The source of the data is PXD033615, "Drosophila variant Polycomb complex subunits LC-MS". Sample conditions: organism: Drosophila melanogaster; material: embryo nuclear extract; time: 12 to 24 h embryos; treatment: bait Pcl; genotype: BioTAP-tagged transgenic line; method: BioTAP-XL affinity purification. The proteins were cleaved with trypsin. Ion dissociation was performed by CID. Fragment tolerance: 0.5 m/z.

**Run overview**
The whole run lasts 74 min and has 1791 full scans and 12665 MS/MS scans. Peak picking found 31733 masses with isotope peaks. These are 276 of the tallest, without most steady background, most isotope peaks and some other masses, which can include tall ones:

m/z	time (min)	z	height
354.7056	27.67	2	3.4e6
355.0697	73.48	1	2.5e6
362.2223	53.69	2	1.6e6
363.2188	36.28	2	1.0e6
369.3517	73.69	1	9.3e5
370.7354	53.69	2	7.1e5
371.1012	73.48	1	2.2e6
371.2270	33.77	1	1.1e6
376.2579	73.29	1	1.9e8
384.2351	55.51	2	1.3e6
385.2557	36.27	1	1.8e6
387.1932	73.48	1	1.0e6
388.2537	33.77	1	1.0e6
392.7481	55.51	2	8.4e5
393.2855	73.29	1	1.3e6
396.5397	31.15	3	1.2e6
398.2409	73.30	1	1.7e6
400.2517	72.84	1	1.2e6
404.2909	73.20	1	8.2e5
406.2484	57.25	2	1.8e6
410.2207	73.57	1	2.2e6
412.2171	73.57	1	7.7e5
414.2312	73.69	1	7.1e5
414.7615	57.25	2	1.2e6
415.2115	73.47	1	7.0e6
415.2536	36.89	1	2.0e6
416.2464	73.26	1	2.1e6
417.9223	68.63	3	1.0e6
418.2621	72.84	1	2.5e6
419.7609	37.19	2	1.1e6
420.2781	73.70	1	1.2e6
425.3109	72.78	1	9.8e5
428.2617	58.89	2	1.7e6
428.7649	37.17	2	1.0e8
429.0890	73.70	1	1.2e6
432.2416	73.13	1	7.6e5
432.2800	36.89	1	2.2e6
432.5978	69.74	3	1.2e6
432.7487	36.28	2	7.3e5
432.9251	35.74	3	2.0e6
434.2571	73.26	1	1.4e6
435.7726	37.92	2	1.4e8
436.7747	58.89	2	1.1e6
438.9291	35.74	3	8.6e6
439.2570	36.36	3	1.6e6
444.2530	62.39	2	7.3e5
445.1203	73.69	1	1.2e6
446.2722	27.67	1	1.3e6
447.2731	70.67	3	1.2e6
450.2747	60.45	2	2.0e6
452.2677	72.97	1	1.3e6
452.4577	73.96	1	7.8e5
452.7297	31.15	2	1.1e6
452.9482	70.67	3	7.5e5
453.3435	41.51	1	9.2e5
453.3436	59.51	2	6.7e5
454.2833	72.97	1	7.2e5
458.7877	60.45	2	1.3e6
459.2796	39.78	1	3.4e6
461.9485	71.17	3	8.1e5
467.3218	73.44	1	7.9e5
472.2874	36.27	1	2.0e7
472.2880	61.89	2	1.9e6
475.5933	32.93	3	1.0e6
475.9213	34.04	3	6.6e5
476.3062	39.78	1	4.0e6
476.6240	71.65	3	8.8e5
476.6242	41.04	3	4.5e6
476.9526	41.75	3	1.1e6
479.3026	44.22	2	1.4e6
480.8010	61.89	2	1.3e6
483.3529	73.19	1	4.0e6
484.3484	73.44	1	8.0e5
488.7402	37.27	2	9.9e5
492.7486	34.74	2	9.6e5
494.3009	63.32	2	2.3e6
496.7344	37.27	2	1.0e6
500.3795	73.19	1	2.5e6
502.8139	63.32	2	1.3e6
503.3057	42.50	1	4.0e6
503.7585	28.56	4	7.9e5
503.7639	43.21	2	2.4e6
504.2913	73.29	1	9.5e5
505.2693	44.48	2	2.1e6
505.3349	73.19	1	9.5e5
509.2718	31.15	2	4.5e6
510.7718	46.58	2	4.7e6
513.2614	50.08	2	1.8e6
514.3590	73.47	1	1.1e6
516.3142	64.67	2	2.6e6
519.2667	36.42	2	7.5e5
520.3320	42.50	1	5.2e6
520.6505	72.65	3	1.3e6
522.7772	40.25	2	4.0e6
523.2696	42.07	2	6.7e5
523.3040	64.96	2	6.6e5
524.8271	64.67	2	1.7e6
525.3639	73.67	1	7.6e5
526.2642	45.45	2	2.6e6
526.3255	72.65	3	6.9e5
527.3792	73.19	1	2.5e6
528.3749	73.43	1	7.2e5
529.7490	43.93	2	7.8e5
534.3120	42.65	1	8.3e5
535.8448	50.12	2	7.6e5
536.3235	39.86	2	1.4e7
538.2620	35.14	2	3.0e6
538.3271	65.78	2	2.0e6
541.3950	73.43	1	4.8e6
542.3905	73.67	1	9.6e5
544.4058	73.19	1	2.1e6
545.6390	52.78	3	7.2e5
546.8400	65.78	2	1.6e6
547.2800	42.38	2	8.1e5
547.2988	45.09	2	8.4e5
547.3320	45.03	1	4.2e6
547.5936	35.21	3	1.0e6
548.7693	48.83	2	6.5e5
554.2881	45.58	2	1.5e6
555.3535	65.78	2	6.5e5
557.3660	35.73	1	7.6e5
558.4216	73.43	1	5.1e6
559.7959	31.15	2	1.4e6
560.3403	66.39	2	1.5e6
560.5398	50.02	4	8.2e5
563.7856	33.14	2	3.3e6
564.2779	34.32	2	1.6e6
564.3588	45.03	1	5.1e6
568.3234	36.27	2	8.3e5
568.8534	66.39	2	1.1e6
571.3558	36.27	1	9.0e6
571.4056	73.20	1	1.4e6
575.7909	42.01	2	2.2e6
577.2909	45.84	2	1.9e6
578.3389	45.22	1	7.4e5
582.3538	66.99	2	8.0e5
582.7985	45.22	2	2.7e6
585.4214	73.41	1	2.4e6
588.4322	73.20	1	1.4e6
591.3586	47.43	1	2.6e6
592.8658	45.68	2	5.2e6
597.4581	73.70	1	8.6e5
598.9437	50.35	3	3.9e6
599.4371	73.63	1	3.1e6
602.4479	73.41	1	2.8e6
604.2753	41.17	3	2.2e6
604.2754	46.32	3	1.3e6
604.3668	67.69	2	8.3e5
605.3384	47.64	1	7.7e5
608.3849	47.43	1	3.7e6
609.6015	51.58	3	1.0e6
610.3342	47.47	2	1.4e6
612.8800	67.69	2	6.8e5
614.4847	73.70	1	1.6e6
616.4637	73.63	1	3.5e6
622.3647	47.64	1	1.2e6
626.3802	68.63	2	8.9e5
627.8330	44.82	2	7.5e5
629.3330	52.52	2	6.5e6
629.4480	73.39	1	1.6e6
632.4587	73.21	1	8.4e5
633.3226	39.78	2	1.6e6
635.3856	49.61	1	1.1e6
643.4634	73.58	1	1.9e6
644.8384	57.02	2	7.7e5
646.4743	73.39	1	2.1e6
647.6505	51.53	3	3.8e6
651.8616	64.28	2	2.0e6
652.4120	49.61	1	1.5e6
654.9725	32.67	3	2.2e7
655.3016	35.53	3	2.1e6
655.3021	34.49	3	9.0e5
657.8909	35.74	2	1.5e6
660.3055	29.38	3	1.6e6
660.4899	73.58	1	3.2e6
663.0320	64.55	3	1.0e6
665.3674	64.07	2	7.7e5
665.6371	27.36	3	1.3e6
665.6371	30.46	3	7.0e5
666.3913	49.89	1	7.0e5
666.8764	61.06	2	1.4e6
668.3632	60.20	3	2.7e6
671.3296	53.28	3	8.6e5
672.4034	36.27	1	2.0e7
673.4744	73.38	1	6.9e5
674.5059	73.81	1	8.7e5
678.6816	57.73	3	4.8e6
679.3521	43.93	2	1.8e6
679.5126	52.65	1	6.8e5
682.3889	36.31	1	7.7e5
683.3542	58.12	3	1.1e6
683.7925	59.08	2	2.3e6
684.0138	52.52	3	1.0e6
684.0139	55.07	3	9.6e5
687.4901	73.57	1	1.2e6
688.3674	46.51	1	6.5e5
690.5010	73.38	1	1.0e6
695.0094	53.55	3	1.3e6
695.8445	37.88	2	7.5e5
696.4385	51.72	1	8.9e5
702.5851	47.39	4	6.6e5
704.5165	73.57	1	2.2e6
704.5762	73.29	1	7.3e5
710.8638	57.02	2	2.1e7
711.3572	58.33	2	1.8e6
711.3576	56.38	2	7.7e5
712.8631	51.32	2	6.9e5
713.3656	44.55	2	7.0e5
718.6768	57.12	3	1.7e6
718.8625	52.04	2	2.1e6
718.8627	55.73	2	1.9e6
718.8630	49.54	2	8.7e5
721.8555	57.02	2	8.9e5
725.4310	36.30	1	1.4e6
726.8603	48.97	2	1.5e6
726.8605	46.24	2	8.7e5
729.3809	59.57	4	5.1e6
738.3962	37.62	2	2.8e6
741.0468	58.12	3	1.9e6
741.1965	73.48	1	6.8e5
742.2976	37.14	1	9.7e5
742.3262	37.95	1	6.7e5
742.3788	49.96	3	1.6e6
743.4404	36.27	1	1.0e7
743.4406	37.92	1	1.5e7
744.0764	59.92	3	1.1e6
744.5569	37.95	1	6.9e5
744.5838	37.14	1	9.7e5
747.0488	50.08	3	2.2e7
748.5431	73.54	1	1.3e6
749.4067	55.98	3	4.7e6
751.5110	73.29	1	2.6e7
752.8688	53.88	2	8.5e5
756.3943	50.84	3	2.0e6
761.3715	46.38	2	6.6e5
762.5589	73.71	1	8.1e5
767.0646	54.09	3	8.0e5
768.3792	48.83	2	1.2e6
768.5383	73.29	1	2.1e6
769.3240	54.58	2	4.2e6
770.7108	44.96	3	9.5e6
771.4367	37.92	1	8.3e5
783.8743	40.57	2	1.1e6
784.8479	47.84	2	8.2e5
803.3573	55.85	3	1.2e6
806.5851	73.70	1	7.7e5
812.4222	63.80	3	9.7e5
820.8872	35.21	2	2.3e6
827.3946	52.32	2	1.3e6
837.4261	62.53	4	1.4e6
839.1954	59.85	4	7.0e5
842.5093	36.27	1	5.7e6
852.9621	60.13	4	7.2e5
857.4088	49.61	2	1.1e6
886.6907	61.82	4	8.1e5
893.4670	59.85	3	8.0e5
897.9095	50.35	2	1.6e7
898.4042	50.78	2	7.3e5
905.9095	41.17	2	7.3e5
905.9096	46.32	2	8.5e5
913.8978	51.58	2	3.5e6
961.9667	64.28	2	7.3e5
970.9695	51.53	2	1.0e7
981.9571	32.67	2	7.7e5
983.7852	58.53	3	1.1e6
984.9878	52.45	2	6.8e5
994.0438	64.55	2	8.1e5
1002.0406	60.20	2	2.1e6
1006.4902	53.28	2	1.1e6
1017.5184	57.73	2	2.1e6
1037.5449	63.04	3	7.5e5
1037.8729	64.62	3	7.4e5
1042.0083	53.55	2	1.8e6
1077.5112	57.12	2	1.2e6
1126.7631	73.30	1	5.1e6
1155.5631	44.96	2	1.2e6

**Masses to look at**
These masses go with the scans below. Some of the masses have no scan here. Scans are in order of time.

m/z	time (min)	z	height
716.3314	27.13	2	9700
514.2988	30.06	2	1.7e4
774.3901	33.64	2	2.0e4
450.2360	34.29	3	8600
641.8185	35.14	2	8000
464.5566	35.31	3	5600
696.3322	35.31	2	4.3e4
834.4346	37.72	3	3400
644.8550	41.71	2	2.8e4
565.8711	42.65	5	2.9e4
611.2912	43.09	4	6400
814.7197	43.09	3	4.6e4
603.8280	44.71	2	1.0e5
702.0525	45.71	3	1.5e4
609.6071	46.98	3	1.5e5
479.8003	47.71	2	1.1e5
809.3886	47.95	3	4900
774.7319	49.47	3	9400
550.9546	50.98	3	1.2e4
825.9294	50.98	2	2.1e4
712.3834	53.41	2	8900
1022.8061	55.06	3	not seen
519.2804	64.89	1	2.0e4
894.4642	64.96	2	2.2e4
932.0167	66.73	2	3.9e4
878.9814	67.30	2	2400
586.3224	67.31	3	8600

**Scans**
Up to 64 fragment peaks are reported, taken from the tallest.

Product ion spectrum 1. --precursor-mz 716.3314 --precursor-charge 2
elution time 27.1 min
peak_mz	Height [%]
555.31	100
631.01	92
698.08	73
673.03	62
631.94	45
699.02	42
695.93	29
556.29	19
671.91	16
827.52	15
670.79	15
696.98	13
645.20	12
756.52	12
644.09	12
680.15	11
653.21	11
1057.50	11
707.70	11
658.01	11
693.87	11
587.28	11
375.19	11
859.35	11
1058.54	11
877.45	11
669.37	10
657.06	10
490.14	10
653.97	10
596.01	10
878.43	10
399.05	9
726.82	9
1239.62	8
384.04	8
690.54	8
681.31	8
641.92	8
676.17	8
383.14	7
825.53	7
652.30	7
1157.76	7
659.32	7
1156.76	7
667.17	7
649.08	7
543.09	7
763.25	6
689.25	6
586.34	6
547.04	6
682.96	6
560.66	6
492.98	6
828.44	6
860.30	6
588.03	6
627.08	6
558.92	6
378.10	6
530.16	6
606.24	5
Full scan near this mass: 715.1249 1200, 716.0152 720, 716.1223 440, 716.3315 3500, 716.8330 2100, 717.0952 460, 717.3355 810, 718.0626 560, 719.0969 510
Annotated peaks: y5 = 555.31 | y6 +N = 669.37 | y7 +S = 756.52 | y8 +A = 827.52 | y10 +DD = 1057.50 | b3 +M(ox)QV = 375.19 | b4 +D = 490.14 | b6 +DA = 676.17 | b7 +S = 763.25 | b8 +N = 877.45 | y6-NH3 = 652.30 | b5-H2O = 587.28 | b6-NH3 = 659.32 | b8-H2O = 859.35 | b12-H2O = 1239.62 | y5 M+1 = 556.29 | y8 M+1 = 828.44
Rank 1: M(ox)QVDDASNPPSVR, probability 99%

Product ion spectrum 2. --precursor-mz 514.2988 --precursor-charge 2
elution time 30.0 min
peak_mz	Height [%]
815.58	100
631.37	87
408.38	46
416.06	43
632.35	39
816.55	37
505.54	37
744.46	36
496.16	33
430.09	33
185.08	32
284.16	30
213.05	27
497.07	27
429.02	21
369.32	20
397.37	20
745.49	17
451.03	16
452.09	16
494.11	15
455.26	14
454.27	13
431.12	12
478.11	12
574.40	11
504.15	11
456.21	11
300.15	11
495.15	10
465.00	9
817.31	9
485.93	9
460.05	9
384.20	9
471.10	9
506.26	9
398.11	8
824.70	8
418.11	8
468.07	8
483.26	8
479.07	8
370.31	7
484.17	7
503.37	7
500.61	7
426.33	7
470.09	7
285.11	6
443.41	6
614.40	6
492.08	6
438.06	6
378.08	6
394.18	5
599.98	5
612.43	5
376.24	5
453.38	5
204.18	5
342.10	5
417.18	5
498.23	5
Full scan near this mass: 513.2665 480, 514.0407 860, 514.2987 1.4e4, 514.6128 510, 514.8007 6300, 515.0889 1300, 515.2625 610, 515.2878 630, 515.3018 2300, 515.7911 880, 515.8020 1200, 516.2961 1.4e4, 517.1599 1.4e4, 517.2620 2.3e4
Annotated peaks: y2 +GK = 204.18 | y5 +NQQ = 574.40 | y6 +G = 631.37 | y7 +L = 744.46 | y8 +A = 815.58 | y8++ = 408.38 | y9++ +I = 465.00 | b2 +VI = 213.05 | b3 +A = 284.16 | b4 +L = 397.37 | b5 +G = 454.27 | b8 +NQQ = 824.70 | y4-NH3 = 443.41 | y6-NH3 = 614.40 | a2 = 185.08 | a4 = 369.32 | a5 = 426.33 | p-H2O++ = 505.54 | y6 M+1 = 632.35 | y7 M+1 = 745.49 | y8 M+1 = 816.55
Rank 1: VIALGNQQGK, probability 99%

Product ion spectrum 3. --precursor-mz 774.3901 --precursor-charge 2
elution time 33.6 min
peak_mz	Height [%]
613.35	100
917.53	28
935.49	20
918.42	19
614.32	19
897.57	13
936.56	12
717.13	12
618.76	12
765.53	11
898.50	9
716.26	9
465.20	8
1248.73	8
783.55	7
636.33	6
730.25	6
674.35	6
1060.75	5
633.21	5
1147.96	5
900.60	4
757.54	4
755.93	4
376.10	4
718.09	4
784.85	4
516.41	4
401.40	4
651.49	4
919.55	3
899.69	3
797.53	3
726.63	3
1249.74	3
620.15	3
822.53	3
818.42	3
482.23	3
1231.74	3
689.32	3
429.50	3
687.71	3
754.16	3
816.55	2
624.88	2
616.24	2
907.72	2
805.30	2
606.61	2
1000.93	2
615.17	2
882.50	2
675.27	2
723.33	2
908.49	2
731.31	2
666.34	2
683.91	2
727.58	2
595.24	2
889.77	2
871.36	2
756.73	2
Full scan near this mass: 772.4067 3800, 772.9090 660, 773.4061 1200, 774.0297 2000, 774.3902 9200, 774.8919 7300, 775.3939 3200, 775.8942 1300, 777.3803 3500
Annotated peaks: y4 = 429.50 | y5 +S = 516.41 | y6 +P = 613.35 | y7 +I = 726.63 | y8 +G = 783.55 | y9 +N = 897.57 | y10 +Y = 1060.75 | y12 +TS = 1248.73 | b4 = 401.40 | b6 +SY = 651.49 | b8 +NG = 822.53 | b9 +I = 935.49 | y12-NH3 = 1231.74 | b9-H2O = 917.53 | y6 M+1 = 614.32 | y9 M+1 = 898.50 | b9-H2O M+1 = 918.42 | b9 M+1 = 936.56 | y12 M+1 = 1249.74
Rank 1: AEVTSYNGIPSGPQK, probability 99%

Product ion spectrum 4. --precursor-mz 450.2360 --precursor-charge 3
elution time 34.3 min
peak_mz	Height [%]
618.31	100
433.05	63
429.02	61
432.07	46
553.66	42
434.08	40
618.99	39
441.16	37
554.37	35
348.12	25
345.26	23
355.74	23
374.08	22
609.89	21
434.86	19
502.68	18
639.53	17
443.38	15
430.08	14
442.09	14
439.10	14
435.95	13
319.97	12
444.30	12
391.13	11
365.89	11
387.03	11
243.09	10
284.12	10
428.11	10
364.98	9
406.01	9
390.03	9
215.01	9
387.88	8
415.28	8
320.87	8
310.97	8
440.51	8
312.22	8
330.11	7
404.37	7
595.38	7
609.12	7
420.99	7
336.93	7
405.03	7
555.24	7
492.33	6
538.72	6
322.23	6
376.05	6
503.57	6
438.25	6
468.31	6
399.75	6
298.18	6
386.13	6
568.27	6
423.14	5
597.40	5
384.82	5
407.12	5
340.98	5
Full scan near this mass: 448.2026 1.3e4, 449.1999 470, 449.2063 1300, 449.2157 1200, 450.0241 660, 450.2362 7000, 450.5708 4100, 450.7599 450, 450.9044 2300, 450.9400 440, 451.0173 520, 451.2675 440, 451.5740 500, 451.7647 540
Annotated peaks: y3 +PTK = 345.26 | y4 +M(ox) = 492.33 | y9++ = 553.66 | y10++ +E = 618.31 | b2 +IE = 243.09 | b5 +RPV = 595.38 | b5++ = 298.18 | b6++ +D = 355.74 | b7++ +F = 429.02 | b8++ +M(ox) = 502.68
Rank 1: IERPVDFM(ox)PTK, probability 95%

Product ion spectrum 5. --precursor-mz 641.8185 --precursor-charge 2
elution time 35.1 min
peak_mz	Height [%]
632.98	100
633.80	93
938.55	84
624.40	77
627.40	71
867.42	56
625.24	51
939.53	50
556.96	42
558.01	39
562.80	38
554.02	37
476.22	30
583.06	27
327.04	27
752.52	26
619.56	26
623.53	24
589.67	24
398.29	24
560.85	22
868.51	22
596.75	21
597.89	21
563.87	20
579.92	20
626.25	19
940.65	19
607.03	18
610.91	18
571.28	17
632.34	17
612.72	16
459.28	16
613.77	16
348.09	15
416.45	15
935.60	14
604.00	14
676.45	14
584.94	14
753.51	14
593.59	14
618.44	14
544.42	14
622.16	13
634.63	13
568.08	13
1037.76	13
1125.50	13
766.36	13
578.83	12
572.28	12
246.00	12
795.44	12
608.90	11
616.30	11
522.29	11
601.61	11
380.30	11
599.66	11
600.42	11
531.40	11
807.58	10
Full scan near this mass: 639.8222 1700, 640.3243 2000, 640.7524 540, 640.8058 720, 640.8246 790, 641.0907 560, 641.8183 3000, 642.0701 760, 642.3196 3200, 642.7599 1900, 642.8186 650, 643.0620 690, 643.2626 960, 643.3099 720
Annotated peaks: y3 +SNK = 348.09 | y4 +Q = 476.22 | y6 +YI = 752.52 | y7 +D = 867.42 | y8 +A = 938.55 | y9 +V = 1037.76 | y10++ +S = 562.80 | b3 +SAS = 246.00 | b5 +VA = 416.45 | b6 +D = 531.40 | b8 +YI = 807.58 | b9 +Q = 935.60 | y4-NH3 = 459.28 | b5-H2O = 398.29 | b7-H2O = 676.45 | p-H2O++ = 632.98 | y6 M+1 = 753.51 | y7 M+1 = 868.51 | y8 M+1 = 939.53
Rank 1: SASVADYIQSNK, probability 99%

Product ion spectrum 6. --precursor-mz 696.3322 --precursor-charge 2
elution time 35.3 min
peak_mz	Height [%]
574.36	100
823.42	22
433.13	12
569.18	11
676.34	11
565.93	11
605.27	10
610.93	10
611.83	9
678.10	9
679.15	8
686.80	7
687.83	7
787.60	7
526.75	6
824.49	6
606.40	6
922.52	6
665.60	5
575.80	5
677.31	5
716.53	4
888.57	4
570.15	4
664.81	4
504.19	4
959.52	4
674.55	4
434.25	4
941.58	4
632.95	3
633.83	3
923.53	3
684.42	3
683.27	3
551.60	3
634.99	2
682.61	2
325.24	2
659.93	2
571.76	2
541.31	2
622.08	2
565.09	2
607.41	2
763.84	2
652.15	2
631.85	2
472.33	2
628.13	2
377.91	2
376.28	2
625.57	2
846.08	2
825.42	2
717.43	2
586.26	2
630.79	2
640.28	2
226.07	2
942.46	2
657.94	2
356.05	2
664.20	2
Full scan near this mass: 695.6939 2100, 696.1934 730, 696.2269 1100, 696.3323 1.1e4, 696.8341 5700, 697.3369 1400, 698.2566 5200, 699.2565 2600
Annotated peaks: y4 = 433.13 | y5 +A = 504.19 | y6 +T = 605.27 | y7 +A = 676.34 | y8 +F = 823.42 | y9 +V = 922.52 | y11++ +PQ = 574.36 | b5 = 569.18 | b6 +F = 716.53 | b8 +AT = 888.57 | b9 +A = 959.52 | b9-H2O = 941.58 | a5 = 541.31 | y4 M+1 = 434.25 | b5 M+1 = 570.15 | y7 M+1 = 677.31 | b6 M+1 = 717.43 | y8 M+1 = 824.49 | y9 M+1 = 923.53
Rank 1: DEPQVFATAGSNR, probability 99%

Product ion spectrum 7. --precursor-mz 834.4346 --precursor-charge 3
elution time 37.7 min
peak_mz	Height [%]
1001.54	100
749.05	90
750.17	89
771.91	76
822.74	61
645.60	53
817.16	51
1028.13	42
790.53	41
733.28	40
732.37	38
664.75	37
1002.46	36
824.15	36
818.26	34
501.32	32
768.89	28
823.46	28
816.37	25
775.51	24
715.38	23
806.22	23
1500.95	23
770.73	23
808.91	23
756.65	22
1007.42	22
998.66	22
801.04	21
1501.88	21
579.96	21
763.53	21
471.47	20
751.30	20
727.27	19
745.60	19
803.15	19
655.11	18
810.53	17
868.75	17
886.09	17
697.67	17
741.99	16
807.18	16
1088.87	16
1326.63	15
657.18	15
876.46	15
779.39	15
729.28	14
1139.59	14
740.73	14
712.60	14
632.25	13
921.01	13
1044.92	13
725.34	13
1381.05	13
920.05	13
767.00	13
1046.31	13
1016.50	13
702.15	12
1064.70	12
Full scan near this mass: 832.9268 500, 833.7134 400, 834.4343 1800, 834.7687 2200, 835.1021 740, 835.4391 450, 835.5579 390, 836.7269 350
Annotated peaks: y4 = 471.47 | y6 +SS = 645.60 | y7 +S = 732.37 | y10 +PAT = 1001.54 | y10++ = 501.32 | y11 +S = 1088.87 | y13++ +SS = 632.25 | y20++ = 1046.31 | b12 = 1326.63 | b14 +SS = 1500.95 | b20++ = 1016.50 | b21++ +P = 1064.70 | y7-NH3 = 715.38 | b12-H2O++ = 655.11 | b14-H2O++ = 741.99 | b18-H2O++ = 920.05 | y10 M+1 = 1002.46 | b14 M+1 = 1501.88
Rank 1: LLLAQQQQQSTSSSPATSSSPVQK, probability 90%

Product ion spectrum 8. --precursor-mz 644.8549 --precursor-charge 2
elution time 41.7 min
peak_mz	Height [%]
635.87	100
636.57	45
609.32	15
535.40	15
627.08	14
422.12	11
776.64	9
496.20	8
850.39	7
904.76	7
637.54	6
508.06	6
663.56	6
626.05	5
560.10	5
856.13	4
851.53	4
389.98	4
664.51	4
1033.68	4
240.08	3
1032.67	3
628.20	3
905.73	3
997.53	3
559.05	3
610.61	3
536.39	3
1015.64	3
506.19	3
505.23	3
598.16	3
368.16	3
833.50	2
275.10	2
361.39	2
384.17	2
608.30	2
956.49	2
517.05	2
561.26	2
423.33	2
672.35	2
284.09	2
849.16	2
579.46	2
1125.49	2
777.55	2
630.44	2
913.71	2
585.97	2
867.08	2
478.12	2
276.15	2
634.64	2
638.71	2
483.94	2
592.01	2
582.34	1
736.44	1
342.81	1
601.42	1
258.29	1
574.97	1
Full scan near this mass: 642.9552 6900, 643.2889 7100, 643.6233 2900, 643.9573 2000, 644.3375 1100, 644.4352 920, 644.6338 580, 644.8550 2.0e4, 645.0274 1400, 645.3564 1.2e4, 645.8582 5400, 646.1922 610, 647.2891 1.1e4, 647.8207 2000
Annotated peaks: y2 +QK = 275.10 | y3 +F = 422.12 | y4 +L = 535.40 | y5 +Q = 663.56 | y6 +L = 776.64 | y7 +Q = 904.76 | y8 +Q = 1032.67 | y8++ = 517.05 | y8-NH3 = 1015.64 | b2-NH3 = 240.08 | b3-NH3 = 368.16 | b4-NH3 = 496.20 | b5-H2O = 608.30 | b5-NH3 = 609.32 | b7-NH3 = 850.39 | b8-NH3 = 997.53 | p-H2O++ = 635.87 | y4 M+1 = 536.39 | y6 M+1 = 777.55 | b7-NH3 M+1 = 851.53 | y7 M+1 = 905.73
Rank 1: QQQQLQLFQK, probability 99%

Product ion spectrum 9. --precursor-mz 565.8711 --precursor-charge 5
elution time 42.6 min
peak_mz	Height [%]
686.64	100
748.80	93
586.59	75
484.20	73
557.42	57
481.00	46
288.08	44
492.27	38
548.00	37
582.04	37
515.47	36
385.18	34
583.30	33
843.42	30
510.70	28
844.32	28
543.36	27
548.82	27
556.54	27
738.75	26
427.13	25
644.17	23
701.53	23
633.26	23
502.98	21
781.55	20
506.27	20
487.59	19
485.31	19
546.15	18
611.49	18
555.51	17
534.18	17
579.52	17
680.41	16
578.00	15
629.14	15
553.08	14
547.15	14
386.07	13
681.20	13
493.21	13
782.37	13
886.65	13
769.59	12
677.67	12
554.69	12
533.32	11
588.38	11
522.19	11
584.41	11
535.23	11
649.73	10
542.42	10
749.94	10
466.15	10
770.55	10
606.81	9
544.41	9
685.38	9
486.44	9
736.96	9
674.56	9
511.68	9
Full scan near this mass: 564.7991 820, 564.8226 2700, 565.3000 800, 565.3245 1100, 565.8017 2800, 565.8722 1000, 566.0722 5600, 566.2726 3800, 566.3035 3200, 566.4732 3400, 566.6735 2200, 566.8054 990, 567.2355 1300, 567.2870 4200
Annotated peaks: none
Rank 1: unassigned

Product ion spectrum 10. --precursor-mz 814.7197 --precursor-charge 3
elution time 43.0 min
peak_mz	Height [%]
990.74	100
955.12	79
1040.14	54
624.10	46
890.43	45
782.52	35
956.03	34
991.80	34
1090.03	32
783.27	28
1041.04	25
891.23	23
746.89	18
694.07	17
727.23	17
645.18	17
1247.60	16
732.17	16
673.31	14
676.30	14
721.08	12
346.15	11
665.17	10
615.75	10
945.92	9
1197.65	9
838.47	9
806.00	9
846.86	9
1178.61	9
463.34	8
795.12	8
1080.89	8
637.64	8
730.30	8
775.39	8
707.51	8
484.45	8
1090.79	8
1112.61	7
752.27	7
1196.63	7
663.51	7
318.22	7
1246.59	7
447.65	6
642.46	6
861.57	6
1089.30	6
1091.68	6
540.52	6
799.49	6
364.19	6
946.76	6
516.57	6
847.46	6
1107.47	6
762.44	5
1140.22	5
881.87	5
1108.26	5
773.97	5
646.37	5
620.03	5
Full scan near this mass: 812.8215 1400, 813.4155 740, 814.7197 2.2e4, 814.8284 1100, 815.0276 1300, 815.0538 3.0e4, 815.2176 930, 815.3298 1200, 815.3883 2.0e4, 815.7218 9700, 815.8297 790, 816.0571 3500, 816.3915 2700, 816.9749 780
Annotated peaks: y12 = 1246.59 | y12++ = 624.10 | y13++ +V = 673.31 | y14++ +M(ox) = 746.89 | y15++ +A = 782.52 | y16++ +E = 846.86 | y17++ +S = 890.43 | y18++ +E = 955.12 | y19++ +A = 990.74 | y20++ +V = 1040.14 | y20+++ = 694.07 | y22++ +TV = 1140.22 | b3 +YTV = 364.19 | b4 +V = 463.34 | b6 +AE = 663.51 | b11 = 1196.63 | y18-H2O++ = 945.92 | b3-H2O = 346.15 | b6-H2O = 645.18 | b11-H2O = 1178.61 | b6-H2O M+1 = 646.37
Rank 1: YTVVAESEAM(ox)VPASPATAHFHPN, probability 99%

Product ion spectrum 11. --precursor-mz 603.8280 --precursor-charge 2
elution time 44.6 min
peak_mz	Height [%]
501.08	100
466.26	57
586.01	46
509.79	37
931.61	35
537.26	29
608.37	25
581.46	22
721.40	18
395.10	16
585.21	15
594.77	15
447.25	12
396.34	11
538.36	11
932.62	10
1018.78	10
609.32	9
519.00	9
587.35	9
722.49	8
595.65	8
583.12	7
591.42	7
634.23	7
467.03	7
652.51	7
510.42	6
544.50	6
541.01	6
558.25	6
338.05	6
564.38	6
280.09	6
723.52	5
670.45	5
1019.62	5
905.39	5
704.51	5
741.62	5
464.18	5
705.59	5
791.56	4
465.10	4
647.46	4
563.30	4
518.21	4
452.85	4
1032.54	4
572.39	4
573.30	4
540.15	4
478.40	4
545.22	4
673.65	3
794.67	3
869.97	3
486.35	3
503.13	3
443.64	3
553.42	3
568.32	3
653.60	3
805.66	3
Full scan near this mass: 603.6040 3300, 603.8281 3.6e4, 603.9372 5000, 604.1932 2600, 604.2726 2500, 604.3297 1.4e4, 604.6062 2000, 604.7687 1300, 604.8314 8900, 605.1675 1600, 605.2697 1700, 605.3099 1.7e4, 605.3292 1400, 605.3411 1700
Annotated peaks: y3 +GYR = 395.10 | y4 +A = 466.26 | y5 +A = 537.26 | y6 +A = 608.37 | y7 +L = 721.40 | y9 +PL = 931.61 | y10 +S = 1018.78 | y10++ = 509.79 | b5 = 486.35 | b7 +LA = 670.45 | b11 = 1032.54 | y10-H2O++ = 501.08 | b6-H2O = 581.46 | p-H2O++ = 594.77 | y5 M+1 = 538.36 | y6 M+1 = 609.32 | y7 M+1 = 722.49 | y9 M+1 = 932.62 | y10 M+1 = 1019.62
Rank 1: TSSPLLAAAGYR, probability 99%

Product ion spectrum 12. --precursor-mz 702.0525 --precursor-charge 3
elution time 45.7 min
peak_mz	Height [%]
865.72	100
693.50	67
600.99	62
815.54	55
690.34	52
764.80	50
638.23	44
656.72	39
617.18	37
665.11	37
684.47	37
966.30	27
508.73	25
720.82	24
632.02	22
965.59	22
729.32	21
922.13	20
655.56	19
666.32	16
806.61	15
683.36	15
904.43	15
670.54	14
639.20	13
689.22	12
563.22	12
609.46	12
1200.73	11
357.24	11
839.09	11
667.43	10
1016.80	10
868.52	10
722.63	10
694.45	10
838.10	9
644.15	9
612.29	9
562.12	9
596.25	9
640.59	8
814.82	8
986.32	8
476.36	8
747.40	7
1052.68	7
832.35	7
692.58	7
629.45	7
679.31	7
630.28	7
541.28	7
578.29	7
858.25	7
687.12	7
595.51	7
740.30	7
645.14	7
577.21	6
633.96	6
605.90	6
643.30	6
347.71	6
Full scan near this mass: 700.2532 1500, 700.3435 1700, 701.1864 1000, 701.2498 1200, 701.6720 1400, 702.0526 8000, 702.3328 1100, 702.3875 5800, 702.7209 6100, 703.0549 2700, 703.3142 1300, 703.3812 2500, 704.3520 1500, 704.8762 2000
Annotated peaks: y5 = 596.25 | y6 +P = 693.50 | y7 +I = 806.61 | y9 +PI = 1016.80 | y11 +PS = 1200.73 | y11++ = 600.99 | y12++ +Q = 665.11 | y13++ +Q = 729.32 | y14++ +A = 764.80 | y16++ +TT = 865.72 | y17++ +L = 922.13 | y18++ +S = 965.59 | y18+++ = 644.15 | b5 = 476.36 | b6 +T = 577.21 | b9 +AQQ = 904.43 | b4-H2O = 357.24 | b17-H2O++ = 838.10 | y6 M+1 = 694.45
Rank 1: SSSLTTAQQPSPIIPAIQHK, probability 99%

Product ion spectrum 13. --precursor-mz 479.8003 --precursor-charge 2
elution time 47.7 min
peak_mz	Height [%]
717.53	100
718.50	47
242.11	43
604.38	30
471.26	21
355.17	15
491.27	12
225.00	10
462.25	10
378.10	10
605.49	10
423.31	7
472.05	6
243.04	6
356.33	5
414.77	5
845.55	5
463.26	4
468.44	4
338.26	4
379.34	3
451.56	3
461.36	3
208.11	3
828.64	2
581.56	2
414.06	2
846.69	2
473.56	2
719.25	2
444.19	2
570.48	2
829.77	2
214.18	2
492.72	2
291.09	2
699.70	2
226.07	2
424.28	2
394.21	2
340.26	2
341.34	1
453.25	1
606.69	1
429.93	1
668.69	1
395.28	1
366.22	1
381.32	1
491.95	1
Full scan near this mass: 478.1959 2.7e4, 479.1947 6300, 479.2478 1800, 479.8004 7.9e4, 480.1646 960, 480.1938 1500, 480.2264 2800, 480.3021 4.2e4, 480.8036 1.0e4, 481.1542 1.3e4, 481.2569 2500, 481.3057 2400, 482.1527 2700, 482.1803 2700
Annotated peaks: y4 = 378.10 | y5 +L = 491.27 | y6 +L = 604.38 | y7 +L = 717.53 | y8 +Q = 845.55 | y8++ = 423.31 | b2 +LQ = 242.11 | b3 +L = 355.17 | b4 +L = 468.44 | b5 +L = 581.56 | b2-NH3 = 225.00 | b3-NH3 = 338.26 | b3 M+1 = 356.33 | y6 M+1 = 605.49 | y7 M+1 = 718.50 | y8 M+1 = 846.69
Rank 1: LQLLLSGSK, probability 99%

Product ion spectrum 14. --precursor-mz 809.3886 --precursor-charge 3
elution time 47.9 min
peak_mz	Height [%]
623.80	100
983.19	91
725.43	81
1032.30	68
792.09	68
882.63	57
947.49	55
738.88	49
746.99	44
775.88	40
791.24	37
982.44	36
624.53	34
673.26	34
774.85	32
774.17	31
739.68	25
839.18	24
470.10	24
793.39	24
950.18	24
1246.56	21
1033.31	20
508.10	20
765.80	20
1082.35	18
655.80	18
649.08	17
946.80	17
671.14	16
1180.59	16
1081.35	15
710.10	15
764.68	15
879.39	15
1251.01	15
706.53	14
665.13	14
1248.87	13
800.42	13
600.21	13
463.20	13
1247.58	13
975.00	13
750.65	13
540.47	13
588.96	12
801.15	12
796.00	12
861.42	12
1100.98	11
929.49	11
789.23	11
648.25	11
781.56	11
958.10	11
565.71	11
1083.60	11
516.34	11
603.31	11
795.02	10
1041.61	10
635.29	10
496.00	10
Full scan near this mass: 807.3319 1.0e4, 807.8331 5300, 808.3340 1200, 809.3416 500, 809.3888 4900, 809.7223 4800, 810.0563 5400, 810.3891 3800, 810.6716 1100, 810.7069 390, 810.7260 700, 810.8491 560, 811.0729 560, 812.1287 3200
Compared with scan 10, this peptide measures about 15.99 Da lighter. The peaks in common include scan 10's b4, y12, y12++ and y13++. Shifted by that mass, divided by the ion's charge: scan 10's b11 to 1180.59, y14++ to 738.88, y15++ to 774.85, y16++ to 839.18, y17++ to 882.63.
Annotated peaks: y12 = 1246.56 | y12++ = 623.80 | y13++ +V = 673.26 | y14++ +M = 738.88 | y15++ +A = 774.85 | y16++ +E = 839.18 | y17++ +S = 882.63 | y18++ +E = 946.80 | y19++ +A = 982.44 | y20++ +V = 1032.30 | b4 = 463.20 | b8 = 879.39 | b11 +AMV = 1180.59 | b5-H2O = 516.34 | b8-H2O = 861.42 | b10 or y21++ = 1081.35 | y12 M+1 = 1247.58
Rank 1: YTVVAESEAMVPASPATAHFHPN, probability 90%

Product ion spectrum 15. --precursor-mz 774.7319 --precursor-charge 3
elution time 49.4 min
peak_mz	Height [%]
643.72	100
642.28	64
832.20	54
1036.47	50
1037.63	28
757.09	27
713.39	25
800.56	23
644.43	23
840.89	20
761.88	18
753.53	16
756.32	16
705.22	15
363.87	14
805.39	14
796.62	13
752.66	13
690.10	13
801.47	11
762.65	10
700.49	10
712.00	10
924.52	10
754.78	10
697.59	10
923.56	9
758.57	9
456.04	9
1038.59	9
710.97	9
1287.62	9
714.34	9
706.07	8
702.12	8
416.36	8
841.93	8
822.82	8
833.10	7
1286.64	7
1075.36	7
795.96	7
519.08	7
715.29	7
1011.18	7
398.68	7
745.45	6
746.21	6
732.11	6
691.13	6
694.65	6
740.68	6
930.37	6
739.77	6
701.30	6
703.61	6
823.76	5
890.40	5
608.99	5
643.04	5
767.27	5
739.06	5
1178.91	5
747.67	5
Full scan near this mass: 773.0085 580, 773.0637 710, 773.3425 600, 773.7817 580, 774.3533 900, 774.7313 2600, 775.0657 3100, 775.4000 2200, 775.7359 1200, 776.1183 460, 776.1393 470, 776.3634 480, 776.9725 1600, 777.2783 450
Annotated peaks: y3 +LQR = 416.36 | y5 +PE = 642.28 | y6 +A = 713.39 | y7 +S = 800.56 | y11 = 1286.64 | y11++ = 643.72 | y12++ +L = 700.49 | b8 = 923.56 | b12++ = 705.22 | b13++ +I = 761.88 | b14++ +S = 805.39 | b15++ +A = 840.89 | b14-H2O++ = 796.62 | b15-H2O++ = 832.20 | b9 or y18++ = 1036.47 | y6 M+1 = 714.34 | y7 M+1 = 801.47
Rank 1: HLTLSNEQLPEM(ox)ISAPELQR, probability 90%

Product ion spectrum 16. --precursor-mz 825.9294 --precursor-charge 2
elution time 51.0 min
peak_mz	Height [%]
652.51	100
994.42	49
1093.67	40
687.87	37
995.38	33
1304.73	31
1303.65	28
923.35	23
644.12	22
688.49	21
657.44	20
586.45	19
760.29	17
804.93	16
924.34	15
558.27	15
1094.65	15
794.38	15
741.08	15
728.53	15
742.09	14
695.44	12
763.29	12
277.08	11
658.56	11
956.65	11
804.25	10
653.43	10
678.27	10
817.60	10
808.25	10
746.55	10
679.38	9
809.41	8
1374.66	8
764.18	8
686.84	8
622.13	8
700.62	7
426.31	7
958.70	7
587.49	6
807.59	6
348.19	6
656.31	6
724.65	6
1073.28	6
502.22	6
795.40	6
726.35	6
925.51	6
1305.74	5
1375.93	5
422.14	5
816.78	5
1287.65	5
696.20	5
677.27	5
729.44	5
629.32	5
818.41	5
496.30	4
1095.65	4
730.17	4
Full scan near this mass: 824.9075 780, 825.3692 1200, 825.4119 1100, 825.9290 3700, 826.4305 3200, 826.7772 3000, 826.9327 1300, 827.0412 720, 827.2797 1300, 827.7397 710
Annotated peaks: y6 = 695.44 | y7 +V = 794.38 | y8 +E = 923.35 | y9 +A = 994.42 | y12 +PLV = 1303.65 | y12++ = 652.51 | y13 +A = 1374.66 | y13++ = 687.87 | b2 +YL = 277.08 | b3 +A = 348.19 | b6 +PLV = 657.44 | b7 +A = 728.53 | b9 +EV = 956.65 | y6-H2O = 677.27 | y6-NH3 = 678.27 | a6 = 629.32 | y5 or b5 = 558.27 | y10 or b10 = 1093.67 | b6 M+1 = 658.56 | b7 M+1 = 729.44 | y7 M+1 = 795.40 | y8 M+1 = 924.34 | y9 M+1 = 995.38
Rank 1: YLAPLVAEVHPEQAN, probability 99%

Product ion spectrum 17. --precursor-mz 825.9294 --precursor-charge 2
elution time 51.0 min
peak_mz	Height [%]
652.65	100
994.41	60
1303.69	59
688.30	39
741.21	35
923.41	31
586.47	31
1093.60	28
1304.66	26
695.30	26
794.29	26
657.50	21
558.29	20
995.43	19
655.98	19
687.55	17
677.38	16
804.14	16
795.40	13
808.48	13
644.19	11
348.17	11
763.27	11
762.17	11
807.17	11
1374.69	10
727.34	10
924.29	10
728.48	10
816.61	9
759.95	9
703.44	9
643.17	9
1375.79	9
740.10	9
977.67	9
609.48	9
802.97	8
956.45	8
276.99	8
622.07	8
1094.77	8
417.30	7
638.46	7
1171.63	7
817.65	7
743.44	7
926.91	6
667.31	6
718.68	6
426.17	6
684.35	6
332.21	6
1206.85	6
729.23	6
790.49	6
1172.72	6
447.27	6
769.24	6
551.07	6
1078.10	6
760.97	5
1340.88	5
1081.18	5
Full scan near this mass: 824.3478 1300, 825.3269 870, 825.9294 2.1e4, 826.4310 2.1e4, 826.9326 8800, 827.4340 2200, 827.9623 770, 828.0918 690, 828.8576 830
The same precursor as scan 16 and at about the same time. The peaks in common include that scan's y6, y7, y8, y9, y12, y12++, y13 and y13++.
Annotated peaks: y3 +QAN = 332.21 | y6 +HPE = 695.30 | y7 +V = 794.29 | y8 +E = 923.41 | y9 +A = 994.41 | y12 +PLV = 1303.69 | y12++ = 652.65 | y13 +A = 1374.69 | y13++ = 688.30 | b3 +YLA = 348.17 | b6 +PLV = 657.50 | b9 +AEV = 956.45 | b14++ = 759.95 | y6-H2O = 677.38 | a4 = 417.30 | b5 or y5 = 558.29 | b10 or y10 = 1093.60 | y7 M+1 = 795.40 | y8 M+1 = 924.29 | y9 M+1 = 995.43 | y12 M+1 = 1304.66 | y13 M+1 = 1375.79
Rank 1: YLAPLVAEVHPEQAN, probability 99%

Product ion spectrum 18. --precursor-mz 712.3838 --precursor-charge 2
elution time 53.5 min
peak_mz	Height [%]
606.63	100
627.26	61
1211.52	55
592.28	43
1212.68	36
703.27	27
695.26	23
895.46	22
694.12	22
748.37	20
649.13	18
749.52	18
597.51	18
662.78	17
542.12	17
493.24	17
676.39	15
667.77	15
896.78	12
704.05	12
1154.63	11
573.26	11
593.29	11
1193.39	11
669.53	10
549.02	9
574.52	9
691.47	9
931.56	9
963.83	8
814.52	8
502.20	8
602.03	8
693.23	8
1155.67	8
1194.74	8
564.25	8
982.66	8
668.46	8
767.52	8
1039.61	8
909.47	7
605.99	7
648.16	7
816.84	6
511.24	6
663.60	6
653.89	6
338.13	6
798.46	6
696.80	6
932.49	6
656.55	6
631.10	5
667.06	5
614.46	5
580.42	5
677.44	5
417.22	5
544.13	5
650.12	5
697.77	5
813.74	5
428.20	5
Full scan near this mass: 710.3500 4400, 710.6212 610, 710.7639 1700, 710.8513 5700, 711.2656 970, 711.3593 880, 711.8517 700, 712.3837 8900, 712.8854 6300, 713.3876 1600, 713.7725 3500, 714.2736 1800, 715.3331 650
Annotated peaks: y4 = 493.24 | y5 +V = 592.28 | y6 +V = 691.47 | y7 +G = 748.37 | y8 +F = 895.46 | y10 +GS = 1039.61 | y11 +N(deam) = 1154.63 | y12 +G = 1211.52 | y12++ = 606.63 | y13++ +I = 662.78 | b7 = 676.39 | b10 +GVV = 931.56 | b6-H2O = 511.24 | p-H2O++ = 703.27 | y5 M+1 = 593.29 | b7 M+1 = 677.44 | b10 M+1 = 932.49 | y11 M+1 = 1155.67 | y12 M+1 = 1212.68
Rank 1: VIGN(deam)GSFGVVFQAK, probability 98%

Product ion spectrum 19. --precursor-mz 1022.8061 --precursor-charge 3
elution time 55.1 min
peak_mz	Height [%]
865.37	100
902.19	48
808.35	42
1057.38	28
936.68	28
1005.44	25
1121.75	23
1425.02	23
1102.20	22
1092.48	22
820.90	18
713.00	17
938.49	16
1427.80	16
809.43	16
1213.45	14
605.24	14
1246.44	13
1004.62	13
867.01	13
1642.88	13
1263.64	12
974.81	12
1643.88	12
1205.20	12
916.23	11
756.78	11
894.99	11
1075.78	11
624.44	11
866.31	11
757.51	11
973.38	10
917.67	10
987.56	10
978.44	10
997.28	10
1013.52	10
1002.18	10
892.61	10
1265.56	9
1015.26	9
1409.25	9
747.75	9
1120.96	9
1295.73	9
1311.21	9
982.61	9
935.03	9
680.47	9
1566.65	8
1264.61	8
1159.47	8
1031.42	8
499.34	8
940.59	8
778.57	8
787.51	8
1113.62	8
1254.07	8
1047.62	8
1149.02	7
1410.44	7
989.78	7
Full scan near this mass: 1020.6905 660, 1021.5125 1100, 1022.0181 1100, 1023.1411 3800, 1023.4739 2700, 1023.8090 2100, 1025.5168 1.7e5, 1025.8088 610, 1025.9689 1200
Annotated peaks: y6 = 624.44 | y8 +PS = 808.35 | y9 +G = 865.37 | y10 +A = 936.68 | y14 = 1425.02 | y14++ = 713.00 | y15++ +S = 756.78 | y18++ +YAG = 902.19 | b9 = 1005.44 | b13 = 1427.80 | b15++ +AG = 778.57 | b16 +S = 1642.88 | y25-H2O++ = 1254.07 | b9-H2O = 987.56 | y8 M+1 = 809.43 | y9 M+1 = 866.31 | b16 M+1 = 1643.88
Rank 1: IDVTINDAYDGSYAGSPYDLAGPSGSSFAR, probability 90%

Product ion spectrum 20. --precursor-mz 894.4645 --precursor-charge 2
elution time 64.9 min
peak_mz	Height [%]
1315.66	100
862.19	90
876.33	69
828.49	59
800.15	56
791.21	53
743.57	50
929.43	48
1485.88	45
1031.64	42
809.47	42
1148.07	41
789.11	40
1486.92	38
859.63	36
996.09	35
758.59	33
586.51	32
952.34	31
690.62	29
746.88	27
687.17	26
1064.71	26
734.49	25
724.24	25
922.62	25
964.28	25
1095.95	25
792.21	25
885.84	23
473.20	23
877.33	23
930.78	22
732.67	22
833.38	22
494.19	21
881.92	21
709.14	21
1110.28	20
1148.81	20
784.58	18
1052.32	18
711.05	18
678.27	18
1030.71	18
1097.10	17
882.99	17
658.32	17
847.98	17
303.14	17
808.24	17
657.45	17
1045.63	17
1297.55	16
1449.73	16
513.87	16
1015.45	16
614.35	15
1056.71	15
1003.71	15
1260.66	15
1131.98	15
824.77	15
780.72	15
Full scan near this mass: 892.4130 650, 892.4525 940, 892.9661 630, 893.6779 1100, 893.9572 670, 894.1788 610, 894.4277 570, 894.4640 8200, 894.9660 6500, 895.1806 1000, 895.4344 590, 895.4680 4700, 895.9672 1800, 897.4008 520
Annotated peaks: y3 +LGN = 303.14 | y6 +IGL = 586.51 | y7 +A = 657.45 | y8 +T = 758.59 | y9 +T = 859.63 | y11 +TA = 1031.64 | y14 +GGD = 1260.66 | b9 = 929.43 | b10 +T = 1030.71 | b13 +TAI = 1315.66 | b15 +GL = 1485.88 | a6 = 614.35 | p-H2O++ = 885.84 | b15 M+1 = 1486.92
Rank 1: LVEWGGDTATTAIGLLGN, probability 99%

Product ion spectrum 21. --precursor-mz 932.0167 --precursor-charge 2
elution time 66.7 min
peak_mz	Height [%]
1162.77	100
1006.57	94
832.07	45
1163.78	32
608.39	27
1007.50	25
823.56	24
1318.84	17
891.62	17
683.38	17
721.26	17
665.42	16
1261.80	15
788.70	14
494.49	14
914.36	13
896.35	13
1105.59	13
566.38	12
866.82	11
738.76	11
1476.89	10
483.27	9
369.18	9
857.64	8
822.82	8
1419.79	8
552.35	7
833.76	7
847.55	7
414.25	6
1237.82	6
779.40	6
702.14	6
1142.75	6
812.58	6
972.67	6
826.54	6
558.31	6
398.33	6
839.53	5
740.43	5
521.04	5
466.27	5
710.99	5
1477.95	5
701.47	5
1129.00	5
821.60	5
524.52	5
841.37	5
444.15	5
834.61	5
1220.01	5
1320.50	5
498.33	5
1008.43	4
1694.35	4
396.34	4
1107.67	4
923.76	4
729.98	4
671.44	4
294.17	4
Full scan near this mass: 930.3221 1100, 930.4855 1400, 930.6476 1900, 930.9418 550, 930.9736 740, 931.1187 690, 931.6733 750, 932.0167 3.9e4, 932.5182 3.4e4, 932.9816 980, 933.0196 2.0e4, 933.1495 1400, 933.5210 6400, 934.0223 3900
Annotated peaks: y2 +FK = 294.17 | y4 +SI = 494.49 | y5 +N = 608.39 | y7 +II = 834.61 | y8 +G = 891.62 | y9 +N(deam) = 1006.57 | y10 +V = 1105.59 | y11 +G = 1162.77 | y12 +V = 1261.80 | y13 +G = 1318.84 | y14 +T = 1419.79 | y15 +G = 1476.89 | y16++ +V = 788.70 | y17++ +S = 832.07 | b8 = 701.47 | b10 +GV = 857.64 | b11 +N(deam) = 972.67 | b13 +GI = 1142.75 | y15-H2O++ = 729.98 | b4-H2O = 369.18 | b8-H2O = 683.38 | b9-H2O = 740.43 | b10-H2O = 839.53 | b14-H2O = 1237.82 | y9 M+1 = 1007.50 | y11 M+1 = 1163.78 | y15 M+1 = 1477.95
Rank 1: SISVGTGVGVN(deam)GIINSIFK, probability 99%

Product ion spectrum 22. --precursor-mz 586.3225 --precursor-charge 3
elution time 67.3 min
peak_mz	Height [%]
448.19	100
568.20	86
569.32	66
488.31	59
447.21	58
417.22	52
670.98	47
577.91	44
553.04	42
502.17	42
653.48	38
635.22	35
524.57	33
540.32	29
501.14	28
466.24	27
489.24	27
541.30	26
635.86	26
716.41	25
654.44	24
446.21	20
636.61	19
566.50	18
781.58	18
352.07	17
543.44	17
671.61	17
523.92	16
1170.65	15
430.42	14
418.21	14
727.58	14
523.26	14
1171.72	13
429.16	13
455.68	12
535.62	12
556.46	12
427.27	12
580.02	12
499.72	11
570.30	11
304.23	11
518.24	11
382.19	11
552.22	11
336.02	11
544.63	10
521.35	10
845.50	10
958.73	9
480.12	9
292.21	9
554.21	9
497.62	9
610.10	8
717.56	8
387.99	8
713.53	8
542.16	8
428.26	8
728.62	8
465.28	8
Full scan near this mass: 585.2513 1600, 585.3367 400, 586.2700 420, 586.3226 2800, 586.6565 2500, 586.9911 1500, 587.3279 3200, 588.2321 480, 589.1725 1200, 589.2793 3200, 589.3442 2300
Annotated peaks: y2 +ER = 304.23 | y3 +I = 417.22 | y4 +A = 488.31 | y6 +EV = 716.41 | y7 +E = 845.50 | y9++ +QM = 553.04 | b4 = 427.27 | b5 +L = 540.32 | b6 +L = 653.48 | b7 +Q = 781.58 | b9++ +ME = 521.35 | b10 +E = 1170.65 | b11++ +V = 635.22 | b12++ +A = 670.98 | b13++ +I = 727.58 | y3 M+1 = 418.21 | y4 M+1 = 489.24 | y6 M+1 = 717.56 | b10 M+1 = 1171.72
Rank 1: IEAILLQMEEVAIER, probability 99%

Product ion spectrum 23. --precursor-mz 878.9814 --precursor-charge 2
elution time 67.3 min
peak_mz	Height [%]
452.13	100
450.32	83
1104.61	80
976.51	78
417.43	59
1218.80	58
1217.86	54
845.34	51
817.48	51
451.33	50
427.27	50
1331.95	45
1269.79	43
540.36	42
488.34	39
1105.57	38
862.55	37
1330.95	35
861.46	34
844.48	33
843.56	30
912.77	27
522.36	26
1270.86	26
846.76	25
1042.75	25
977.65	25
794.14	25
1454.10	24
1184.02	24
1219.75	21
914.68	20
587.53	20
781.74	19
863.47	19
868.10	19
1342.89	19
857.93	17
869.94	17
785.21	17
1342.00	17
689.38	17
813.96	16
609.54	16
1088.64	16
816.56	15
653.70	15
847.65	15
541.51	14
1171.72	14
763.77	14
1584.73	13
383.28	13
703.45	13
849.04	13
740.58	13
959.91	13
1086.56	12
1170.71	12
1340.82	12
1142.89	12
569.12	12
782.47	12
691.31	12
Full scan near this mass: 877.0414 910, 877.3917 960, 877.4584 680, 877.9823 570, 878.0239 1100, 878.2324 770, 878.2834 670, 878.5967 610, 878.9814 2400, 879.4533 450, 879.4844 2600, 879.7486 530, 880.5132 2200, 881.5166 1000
Same neutral mass as scan 22, in a different charge state and at about the same time. The peaks in common include scan 22's b4, b5, b6, b7, b10, y3, y4 and y7.
Annotated peaks: y3 +IER = 417.43 | y4 +A = 488.34 | y5 +V = 587.53 | y7 +EE = 845.34 | y8 +M = 976.51 | y9 +Q = 1104.61 | y10 +L = 1217.86 | y10++ = 609.54 | y11 +L = 1330.95 | b4 = 427.27 | b5 +L = 540.36 | b6 +L = 653.70 | b7 +Q = 781.74 | b8 +M = 912.77 | b10 +EE = 1170.71 | b11 +V = 1269.79 | b12 +A = 1340.82 | b13 +I = 1454.10 | y9-H2O = 1086.56 | b5-H2O = 522.36 | p-H2O++ = 869.94 | b5 M+1 = 541.51 | y8 M+1 = 977.65 | y9 M+1 = 1105.57 | b11 M+1 = 1270.86
Rank 1: IEAILLQMEEVAIER, probability 99%

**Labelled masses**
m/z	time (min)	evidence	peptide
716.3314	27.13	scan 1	M(ox)QVDDASNPPSVR
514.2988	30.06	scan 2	VIALGNQQGK
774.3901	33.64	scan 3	AEVTSYNGIPSGPQK
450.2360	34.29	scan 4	IERPVDFM(ox)PTK
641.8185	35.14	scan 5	SASVADYIQSNK
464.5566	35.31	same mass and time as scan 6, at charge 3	DEPQVFATAGSNR
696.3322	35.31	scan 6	DEPQVFATAGSNR
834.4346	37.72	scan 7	LLLAQQQQQSTSSSPATSSSPVQK
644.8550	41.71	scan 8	QQQQLQLFQK
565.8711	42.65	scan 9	unlabelled
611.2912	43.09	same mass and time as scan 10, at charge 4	YTVVAESEAM(ox)VPASPATAHFHPN
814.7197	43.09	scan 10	YTVVAESEAM(ox)VPASPATAHFHPN
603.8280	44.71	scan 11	TSSPLLAAAGYR
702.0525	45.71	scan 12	SSSLTTAQQPSPIIPAIQHK
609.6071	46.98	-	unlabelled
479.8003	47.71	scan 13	LQLLLSGSK
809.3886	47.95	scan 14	YTVVAESEAMVPASPATAHFHPN
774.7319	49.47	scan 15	HLTLSNEQLPEM(ox)ISAPELQR
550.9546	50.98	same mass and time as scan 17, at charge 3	YLAPLVAEVHPEQAN
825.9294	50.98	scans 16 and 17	YLAPLVAEVHPEQAN
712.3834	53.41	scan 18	VIGN(deam)GSFGVVFQAK
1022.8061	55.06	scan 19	IDVTINDAYDGSYAGSPYDLAGPSGSSFAR
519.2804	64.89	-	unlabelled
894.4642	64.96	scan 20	LVEWGGDTATTAIGLLGN
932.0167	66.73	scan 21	SISVGTGVGVN(deam)GIINSIFK
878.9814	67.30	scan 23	IEAILLQMEEVAIER
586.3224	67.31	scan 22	IEAILLQMEEVAIER